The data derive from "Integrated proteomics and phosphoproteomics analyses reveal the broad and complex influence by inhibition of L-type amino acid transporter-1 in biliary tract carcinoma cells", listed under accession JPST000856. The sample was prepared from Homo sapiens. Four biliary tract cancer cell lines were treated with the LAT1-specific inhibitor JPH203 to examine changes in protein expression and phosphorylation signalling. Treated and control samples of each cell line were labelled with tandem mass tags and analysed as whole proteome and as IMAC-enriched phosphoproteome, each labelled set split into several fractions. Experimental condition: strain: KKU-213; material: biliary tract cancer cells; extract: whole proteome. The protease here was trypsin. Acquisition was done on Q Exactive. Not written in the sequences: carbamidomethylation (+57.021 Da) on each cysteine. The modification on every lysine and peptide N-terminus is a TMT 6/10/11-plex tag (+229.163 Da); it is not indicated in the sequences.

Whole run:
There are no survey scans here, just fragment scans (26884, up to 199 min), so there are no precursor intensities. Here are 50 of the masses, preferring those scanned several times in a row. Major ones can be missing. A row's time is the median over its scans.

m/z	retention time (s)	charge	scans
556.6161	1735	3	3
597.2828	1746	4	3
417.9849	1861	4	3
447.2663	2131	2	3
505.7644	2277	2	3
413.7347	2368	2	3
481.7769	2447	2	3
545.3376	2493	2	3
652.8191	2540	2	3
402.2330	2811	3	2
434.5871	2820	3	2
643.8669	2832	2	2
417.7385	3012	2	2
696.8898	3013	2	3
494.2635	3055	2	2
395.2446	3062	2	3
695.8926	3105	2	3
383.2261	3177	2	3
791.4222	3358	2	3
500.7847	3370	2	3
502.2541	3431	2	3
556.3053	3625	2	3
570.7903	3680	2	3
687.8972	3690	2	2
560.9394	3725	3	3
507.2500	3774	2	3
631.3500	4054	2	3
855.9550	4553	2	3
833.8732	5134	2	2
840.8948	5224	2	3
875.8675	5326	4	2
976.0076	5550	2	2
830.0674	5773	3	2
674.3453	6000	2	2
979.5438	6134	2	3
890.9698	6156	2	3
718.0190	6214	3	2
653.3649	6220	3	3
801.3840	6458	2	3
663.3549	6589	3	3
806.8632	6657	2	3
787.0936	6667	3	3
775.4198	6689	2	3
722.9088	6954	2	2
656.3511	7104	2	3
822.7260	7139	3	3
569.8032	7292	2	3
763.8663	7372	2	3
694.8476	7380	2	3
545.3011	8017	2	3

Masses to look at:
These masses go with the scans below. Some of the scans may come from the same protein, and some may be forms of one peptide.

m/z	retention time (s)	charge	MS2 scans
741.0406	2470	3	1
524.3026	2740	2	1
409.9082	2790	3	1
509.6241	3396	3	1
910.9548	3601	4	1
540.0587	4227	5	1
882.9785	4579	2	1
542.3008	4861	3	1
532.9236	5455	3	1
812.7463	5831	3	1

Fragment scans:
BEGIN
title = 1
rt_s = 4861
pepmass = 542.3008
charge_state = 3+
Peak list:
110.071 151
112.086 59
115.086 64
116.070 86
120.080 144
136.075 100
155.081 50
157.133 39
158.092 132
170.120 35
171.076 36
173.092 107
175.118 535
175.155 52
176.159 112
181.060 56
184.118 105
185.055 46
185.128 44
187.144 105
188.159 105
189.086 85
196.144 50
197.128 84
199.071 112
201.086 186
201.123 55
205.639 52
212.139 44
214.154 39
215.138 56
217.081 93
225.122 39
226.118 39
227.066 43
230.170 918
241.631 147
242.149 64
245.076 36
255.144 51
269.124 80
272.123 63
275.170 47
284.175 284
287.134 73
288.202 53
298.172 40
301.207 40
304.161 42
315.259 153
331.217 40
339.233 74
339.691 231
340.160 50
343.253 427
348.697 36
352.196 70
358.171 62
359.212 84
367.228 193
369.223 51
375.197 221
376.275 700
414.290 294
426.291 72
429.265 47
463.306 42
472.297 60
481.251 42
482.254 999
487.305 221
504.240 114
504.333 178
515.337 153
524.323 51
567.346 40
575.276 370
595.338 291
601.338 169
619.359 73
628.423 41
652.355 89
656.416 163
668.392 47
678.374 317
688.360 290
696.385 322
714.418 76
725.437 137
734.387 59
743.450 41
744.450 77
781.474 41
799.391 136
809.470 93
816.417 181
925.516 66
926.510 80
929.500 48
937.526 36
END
Candidate peptides:
- HDITLQLAEAER - confident, 99%
Peaks accounted for:
175.118  y1
304.161  y2
375.197  y3
504.240  y4
575.276  y5
688.360  y6
816.417  y7
929.500  y8
367.228  b1
184.118  b1²⁺
482.254  b2
241.631  b2²⁺
595.338  b3
298.172  b3²⁺
696.385  b4
348.697  b4²⁺
809.470  b5
937.526  b6
158.092  y1-NH3
287.134  y2-NH3
358.171  y3-NH3
799.391  y7-NH3
678.374  b4-H2O
339.691  b4-H2O²⁺
652.355  b10-H2O²⁺
339.233  a1
567.346  a3
668.392  a4
781.474  a5
157.133  internal LA-CO
173.092  internal AE-CO
185.128  internal LA
187.144  internal IT-CO
197.128  internal IT-H2O
201.086  internal AE
214.154  internal LQ-CO
215.138  internal IT
242.149  internal LQ
272.123  internal AEA
110.071  imm H
112.086  imm R-NH3
230.170  whole tag

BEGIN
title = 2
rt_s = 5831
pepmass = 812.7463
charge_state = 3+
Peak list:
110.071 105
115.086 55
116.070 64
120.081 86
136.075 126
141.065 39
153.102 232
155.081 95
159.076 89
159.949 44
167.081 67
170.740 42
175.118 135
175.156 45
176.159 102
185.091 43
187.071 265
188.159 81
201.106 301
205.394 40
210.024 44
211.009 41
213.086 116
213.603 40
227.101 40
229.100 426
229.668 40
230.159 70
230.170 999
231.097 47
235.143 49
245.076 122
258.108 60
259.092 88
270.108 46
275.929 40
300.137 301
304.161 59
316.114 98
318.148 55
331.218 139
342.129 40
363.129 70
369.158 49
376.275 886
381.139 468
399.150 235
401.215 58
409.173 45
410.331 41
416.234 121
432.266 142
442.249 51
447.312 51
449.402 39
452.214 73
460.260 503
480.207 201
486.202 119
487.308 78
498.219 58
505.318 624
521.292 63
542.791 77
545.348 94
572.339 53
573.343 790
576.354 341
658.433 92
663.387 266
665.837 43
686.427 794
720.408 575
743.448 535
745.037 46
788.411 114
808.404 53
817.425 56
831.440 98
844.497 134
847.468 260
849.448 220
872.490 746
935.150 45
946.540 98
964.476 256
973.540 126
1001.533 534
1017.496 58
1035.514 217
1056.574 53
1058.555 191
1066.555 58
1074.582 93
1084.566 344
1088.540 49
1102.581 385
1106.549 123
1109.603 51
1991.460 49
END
Candidate peptides:
- TELLGEETPMAADEGSAEK - confident, 99%
Peaks accounted for:
376.275  y1
505.318  y2
576.354  y3
663.387  y4
720.408  y5
849.448  y6
964.476  y7
1035.514  y8
1106.549  y9
331.218  b1
460.260  b2
573.343  b3
686.427  b4
743.448  b5
872.490  b6
1001.533  b7
1102.581  b8
487.308  y2-H2O
831.440  y6-H2O
1017.496  y8-H2O
1088.540  y9-H2O
442.249  b2-H2O
1084.566  b8-H2O
432.266  a2
545.348  a3
658.433  a4
844.497  a6
973.540  a7
1074.582  a8
141.065  internal SA-H2O
159.076  internal SA
187.071  internal GE
201.106  internal PM-CO
213.086  internal ET-H2O
229.100  internal PM
231.097  internal ET
245.076  internal DE
258.108  internal AAD
259.092  internal EE
300.137  internal PMA
316.114  internal GEE
486.202  internal PMAAD
230.170  whole tag

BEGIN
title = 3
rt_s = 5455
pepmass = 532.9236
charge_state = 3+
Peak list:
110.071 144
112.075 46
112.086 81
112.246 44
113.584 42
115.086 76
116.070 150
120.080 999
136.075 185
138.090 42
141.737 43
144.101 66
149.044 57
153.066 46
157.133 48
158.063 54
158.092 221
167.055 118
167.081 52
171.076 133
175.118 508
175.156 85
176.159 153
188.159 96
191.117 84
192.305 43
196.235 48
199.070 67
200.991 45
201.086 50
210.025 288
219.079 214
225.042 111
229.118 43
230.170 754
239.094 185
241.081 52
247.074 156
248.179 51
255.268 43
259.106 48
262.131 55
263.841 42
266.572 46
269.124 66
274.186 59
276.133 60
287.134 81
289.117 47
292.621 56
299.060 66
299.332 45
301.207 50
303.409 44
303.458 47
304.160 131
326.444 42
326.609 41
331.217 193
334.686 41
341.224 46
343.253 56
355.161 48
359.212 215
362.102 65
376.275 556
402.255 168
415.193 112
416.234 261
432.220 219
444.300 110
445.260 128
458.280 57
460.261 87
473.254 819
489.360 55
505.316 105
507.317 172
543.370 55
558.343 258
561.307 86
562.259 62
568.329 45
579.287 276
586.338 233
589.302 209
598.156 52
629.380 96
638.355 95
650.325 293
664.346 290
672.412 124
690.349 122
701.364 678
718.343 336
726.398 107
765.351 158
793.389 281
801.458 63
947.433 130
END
Candidate peptides:
- EGGIDMDAFQER - confident, 99%
Peaks accounted for:
175.118  y1
304.160  y2
432.220  y3
579.287  y4
650.325  y5
765.351  y6
359.212  b1
416.234  b2
473.254  b3
586.338  b4
701.364  b5
947.433  b7
158.092  y1-NH3
287.134  y2-NH3
415.193  y3-NH3
562.259  y4-NH3
568.329  b4-H2O
331.217  a1
445.260  a3
558.343  a4
219.079  internal DM-CO
229.118  internal ID
247.074  internal DM
276.133  internal FQ
362.102  internal DMD
112.086  imm R-NH3
120.080  imm F
230.170  whole tag

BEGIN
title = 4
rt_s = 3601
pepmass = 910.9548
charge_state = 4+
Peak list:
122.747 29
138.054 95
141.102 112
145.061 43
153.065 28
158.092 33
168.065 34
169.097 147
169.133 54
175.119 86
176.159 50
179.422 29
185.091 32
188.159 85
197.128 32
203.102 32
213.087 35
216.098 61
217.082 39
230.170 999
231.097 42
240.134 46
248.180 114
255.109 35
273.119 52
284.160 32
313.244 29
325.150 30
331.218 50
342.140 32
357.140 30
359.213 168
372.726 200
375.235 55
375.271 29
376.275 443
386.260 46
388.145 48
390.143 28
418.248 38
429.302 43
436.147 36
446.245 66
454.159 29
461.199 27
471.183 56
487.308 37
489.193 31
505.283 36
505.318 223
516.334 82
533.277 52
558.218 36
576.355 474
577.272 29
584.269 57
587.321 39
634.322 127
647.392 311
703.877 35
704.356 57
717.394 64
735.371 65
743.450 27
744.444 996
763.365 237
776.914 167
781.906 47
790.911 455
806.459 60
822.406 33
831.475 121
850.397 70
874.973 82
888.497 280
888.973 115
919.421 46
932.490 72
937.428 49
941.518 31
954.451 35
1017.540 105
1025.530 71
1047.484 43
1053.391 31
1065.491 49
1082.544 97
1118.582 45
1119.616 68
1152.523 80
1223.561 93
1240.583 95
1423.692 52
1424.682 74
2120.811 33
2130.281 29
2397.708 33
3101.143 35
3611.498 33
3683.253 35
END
Candidate peptides:
- ESSTESSQSAKPVSGQDTSGNTEGSPAAEK - confident, 99%
Peaks accounted for:
376.275  y1
505.318  y2
576.355  y3
647.392  y4
744.444  y5
372.726  y5²⁺
831.475  y6
888.497  y7
1017.540  y8
1118.582  y9
359.213  b1
446.245  b2
533.277  b3
634.322  b4
763.365  b5
850.397  b6
937.428  b7
1065.491  b8
1152.523  b9
1223.561  b10
790.911  b11²⁺
888.973  b13²⁺
932.490  b14²⁺
1082.544  b17²⁺
487.308  y2-H2O
919.421  b7-H2O
1047.484  b8-H2O
781.906  b11-H2O²⁺
331.218  a1
418.248  a2
505.283  a3
735.371  a5
822.406  a6
141.102  internal PA-CO
145.061  internal SG
169.097  internal PA
169.133  internal PV-CO
185.091  internal SP
197.128  internal PV
203.102  internal TE-CO
213.087  internal TE-H2O
216.098  internal SQ
217.082  internal ES
231.097  internal TE
240.134  internal PAA
255.109  internal SGQ-H2O
273.119  internal SGQ
284.160  internal PVS
388.145  internal SGQD
429.302  internal AK
516.334  internal SAK
584.269  internal PVSGQD
230.170  whole tag

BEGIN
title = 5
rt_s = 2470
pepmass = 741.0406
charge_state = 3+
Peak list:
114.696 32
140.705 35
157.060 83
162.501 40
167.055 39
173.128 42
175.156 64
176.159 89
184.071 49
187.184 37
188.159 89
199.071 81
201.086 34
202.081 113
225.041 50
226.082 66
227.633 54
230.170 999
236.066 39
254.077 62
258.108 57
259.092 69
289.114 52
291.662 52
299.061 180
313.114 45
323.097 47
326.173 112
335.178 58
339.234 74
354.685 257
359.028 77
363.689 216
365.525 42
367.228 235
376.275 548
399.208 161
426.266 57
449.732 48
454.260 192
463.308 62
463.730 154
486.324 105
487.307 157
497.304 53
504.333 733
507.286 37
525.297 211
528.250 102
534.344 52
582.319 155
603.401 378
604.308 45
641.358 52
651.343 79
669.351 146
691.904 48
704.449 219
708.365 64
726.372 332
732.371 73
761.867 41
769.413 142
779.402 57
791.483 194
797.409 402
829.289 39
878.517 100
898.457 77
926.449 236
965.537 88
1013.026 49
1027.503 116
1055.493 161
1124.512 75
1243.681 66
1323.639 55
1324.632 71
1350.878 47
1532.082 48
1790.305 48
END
Candidate peptides:
- HSAGSGAEESNSSSTVQK - confident, 99%
Peaks accounted for:
376.275  y1
504.333  y2
603.401  y3
704.449  y4
791.483  y5
878.517  y6
965.537  y7
367.228  b1
454.260  b2
227.633  b2²⁺
525.297  b3
582.319  b4
291.662  b4²⁺
669.351  b5
335.178  b5²⁺
726.372  b6
363.689  b6²⁺
797.409  b7
399.208  b7²⁺
926.449  b8
463.730  b8²⁺
1055.493  b9
528.250  b9²⁺
486.324  y2-H2O
487.307  y2-NH3
507.286  b3-H2O
651.343  b5-H2O
326.173  b5-H2O²⁺
708.365  b6-H2O
354.685  b6-H2O²⁺
779.402  b7-H2O
1124.512  b10-H2O
339.234  a1
426.266  a2
497.304  a3
641.358  a5
769.413  a7
898.457  a8
1027.503  a9
184.071  internal SN-H2O
201.086  internal AE
202.081  internal SN
258.108  internal GAE
259.092  internal EE
289.114  internal SNS
230.170  whole tag

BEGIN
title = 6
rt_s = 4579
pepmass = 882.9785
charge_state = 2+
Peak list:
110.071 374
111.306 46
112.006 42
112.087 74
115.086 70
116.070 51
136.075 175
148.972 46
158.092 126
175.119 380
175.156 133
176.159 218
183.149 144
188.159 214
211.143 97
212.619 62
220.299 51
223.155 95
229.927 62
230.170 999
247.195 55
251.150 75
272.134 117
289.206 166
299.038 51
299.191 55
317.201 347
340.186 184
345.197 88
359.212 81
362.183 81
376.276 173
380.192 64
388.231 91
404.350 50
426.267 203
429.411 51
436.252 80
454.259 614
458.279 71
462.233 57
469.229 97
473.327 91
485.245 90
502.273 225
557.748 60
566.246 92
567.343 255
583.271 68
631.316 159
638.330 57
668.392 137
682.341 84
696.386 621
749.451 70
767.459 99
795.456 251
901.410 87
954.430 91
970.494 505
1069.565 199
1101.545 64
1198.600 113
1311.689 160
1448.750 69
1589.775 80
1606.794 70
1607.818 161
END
Candidate peptides:
- SHLEVPLEENVNR - confident, 99%
Peaks accounted for:
175.119  y1
388.231  y3
502.273  y4
631.316  y5
970.494  y8
1069.565  y9
1198.600  y10
1311.689  y11
1448.750  y12
317.201  b1
454.259  b2
567.343  b3
696.386  b4
795.456  b5
158.092  y1-NH3
272.134  y2-NH3
485.245  y4-NH3
436.252  b2-H2O
289.206  a1
426.267  a2
668.392  a4
767.459  a5
183.149  internal PL-CO
211.143  internal PL
223.155  internal HL-CO
251.150  internal HL
340.186  internal PLE
362.183  internal HLE-H2O
380.192  internal HLE
469.229  internal PLEE
583.271  internal PLEEN
682.341  internal PLEENV
110.071  imm H
112.087  imm R-NH3
230.170  whole tag

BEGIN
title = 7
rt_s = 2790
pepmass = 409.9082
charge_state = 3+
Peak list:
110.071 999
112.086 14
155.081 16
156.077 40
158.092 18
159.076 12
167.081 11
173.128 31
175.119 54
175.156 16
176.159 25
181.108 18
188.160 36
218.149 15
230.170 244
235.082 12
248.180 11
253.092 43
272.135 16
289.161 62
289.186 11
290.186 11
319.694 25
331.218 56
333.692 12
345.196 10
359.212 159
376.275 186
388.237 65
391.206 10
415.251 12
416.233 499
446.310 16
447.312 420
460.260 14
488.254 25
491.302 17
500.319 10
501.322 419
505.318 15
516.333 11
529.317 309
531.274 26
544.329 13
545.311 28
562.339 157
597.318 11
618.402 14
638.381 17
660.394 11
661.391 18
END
Candidate peptides:
- AEVHDAK - possible, 40%
Peaks accounted for:
376.275  y1
447.312  y2
562.339  y3
529.317  b3
333.692  b4²⁺
391.206  b5²⁺
544.329  y3-H2O
545.311  y3-NH3
501.322  a3
253.092  internal HD
110.071  imm H
230.170  whole tag

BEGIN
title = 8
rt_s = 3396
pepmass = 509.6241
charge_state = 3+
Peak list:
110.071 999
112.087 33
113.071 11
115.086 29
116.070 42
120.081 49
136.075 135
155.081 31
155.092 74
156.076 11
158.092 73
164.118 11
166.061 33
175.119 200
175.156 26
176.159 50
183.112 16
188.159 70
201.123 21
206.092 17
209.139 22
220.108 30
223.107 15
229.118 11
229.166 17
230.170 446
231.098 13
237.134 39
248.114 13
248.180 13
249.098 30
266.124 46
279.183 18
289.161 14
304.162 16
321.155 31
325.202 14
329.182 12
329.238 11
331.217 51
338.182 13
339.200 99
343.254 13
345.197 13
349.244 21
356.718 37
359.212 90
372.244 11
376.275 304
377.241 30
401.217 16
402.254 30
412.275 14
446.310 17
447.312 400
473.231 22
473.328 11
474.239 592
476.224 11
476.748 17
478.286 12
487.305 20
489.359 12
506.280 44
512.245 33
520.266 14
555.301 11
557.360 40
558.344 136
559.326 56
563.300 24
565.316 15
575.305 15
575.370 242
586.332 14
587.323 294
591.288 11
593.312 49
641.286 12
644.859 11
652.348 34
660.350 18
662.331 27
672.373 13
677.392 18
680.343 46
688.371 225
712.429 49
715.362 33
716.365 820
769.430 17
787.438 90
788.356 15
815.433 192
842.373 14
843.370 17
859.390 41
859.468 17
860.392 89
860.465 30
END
Candidate peptides:
- EDLEVHQAK - confident, 99%
Peaks accounted for:
376.275  y1
447.312  y2
575.370  y3
712.429  y4
356.718  y4²⁺
359.212  b1
474.239  b2
587.323  b3
716.365  b4
815.433  b5
476.748  b6²⁺
557.360  y3-H2O
558.344  y3-NH3
331.217  a1
559.326  a3
688.371  a4
787.438  a5
201.123  internal DL-CO
209.139  internal VH-CO
229.118  internal DL
237.134  internal VH
266.124  internal HQ
110.071  imm H
230.170  whole tag

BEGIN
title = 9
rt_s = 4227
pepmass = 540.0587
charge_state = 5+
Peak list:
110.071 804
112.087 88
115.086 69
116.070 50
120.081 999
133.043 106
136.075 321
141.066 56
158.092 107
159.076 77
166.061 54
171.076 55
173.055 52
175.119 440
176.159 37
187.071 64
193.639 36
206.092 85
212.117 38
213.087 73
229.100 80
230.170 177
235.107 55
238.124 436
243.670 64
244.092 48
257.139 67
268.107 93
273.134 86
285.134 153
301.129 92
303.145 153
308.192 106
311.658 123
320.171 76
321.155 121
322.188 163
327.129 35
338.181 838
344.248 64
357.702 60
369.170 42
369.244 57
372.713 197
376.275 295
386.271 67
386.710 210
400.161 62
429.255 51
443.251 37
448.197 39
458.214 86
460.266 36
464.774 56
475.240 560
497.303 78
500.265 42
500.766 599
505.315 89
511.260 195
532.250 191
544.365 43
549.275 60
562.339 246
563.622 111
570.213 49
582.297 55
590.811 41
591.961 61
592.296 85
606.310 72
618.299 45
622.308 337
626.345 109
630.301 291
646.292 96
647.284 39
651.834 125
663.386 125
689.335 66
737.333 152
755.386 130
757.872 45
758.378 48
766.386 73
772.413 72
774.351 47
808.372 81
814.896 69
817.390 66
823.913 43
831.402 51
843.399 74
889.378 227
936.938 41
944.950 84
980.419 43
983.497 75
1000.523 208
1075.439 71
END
Candidate peptides:
- RQEEIDYRPDGGAGDADFHYR - confident, 99%
Peaks accounted for:
175.119  y1
338.181  y2
475.240  y3
238.124  y3²⁺
622.308  y4
311.658  y4²⁺
737.333  y5
369.170  y5²⁺
808.372  y6
980.419  y8
386.271  b1
193.639  b1²⁺
322.188  b3²⁺
772.413  b4
386.710  b4²⁺
443.251  b5²⁺
1000.523  b6
500.766  b6²⁺
582.297  b7²⁺
766.386  b10²⁺
511.260  b10³⁺
549.275  b12³⁺
591.961  b14³⁺
944.950  b15²⁺
630.301  b15³⁺
158.092  y1-NH3
320.171  y2-H2O
321.155  y2-NH3
458.214  y3-NH3
303.145  y4-NH3²⁺
497.303  b2-NH3
626.345  b3-NH3
755.386  b4-NH3
983.497  b6-NH3
651.834  b8-NH3²⁺
757.872  b10-NH3²⁺
814.896  b12-NH3²⁺
159.076  internal DA-CO
173.055  internal DG
187.071  internal DA
213.087  internal PD
244.092  internal AGD
257.139  internal FH-CO
273.134  internal HY-CO
285.134  internal FH
301.129  internal HY
327.129  internal PDGG
400.161  internal DFH
448.197  internal FHY
532.250  internal DYRP
110.071  imm H
112.087  imm R-NH3
120.081  imm F
136.075  imm Y
230.170  whole tag
592.296  b14³⁺ isotope
758.378  b10-NH3²⁺ isotope

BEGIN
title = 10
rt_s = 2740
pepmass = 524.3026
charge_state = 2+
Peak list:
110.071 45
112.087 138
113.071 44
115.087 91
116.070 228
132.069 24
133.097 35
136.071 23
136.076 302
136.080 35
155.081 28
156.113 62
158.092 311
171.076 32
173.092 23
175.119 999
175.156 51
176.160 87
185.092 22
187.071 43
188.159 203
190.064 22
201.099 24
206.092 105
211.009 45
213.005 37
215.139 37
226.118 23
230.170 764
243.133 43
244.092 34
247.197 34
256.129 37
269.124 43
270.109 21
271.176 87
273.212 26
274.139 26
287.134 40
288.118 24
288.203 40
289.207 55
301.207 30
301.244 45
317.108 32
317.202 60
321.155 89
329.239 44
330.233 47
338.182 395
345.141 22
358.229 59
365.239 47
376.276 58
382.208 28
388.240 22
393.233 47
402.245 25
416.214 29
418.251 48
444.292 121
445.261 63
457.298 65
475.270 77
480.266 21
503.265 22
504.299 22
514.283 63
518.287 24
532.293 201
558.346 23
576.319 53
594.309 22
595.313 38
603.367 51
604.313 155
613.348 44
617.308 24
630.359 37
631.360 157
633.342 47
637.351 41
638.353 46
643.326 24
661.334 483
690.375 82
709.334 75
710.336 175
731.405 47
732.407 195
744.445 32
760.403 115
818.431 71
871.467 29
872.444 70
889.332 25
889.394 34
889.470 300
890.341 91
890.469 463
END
Candidate peptides:
- STGEGVIR - confident, 99%
Peaks accounted for:
175.119  y1
288.203  y2
444.292  y4
630.359  y6
731.405  y7
317.202  b1
418.251  b2
475.270  b3
604.313  b4
661.334  b5
760.403  b6
158.092  y1-NH3
271.176  y2-NH3
643.326  b5-H2O
289.207  a1
576.319  a4
633.342  a5
732.407  a6
244.092  internal GEG
270.109  internal TGE-H2O
288.118  internal TGE
345.141  internal TGEG
112.087  imm R-NH3
230.170  whole tag

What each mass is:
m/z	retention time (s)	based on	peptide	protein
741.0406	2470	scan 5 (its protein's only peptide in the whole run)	HSAGSGAEESNSSSTVQK	C1orf174 (rests on one peptide)
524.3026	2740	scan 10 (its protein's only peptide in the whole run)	STGEGVIR	CLSTN1 (rests on one peptide)
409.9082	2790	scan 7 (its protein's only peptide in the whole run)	AEVHDAK (only a guess)	SFI1, if the peptide is right (rests on one peptide)
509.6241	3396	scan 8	EDLEVHQAK	CCDC51
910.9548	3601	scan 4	ESSTESSQSAKPVSGQDTSGNTEGSPAAEK	CLCC1
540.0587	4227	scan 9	RQEEIDYRPDGGAGDADFHYR	CLCC1
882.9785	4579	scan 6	SHLEVPLEENVNR	CCDC124
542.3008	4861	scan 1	HDITLQLAEAER	LUZP1
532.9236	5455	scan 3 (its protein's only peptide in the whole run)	EGGIDMDAFQER	GTF2E1 (rests on one peptide)
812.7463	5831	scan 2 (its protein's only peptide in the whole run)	TELLGEETPMAADEGSAEK	EHMT1 (rests on one peptide)

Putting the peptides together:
- Scans 4 and 9: 2 peptides of Chloride channel CLIC-like protein 1 (CLCC1, Q96S66). These scans cover residues 381-401 and 485-514 of its 551 residues.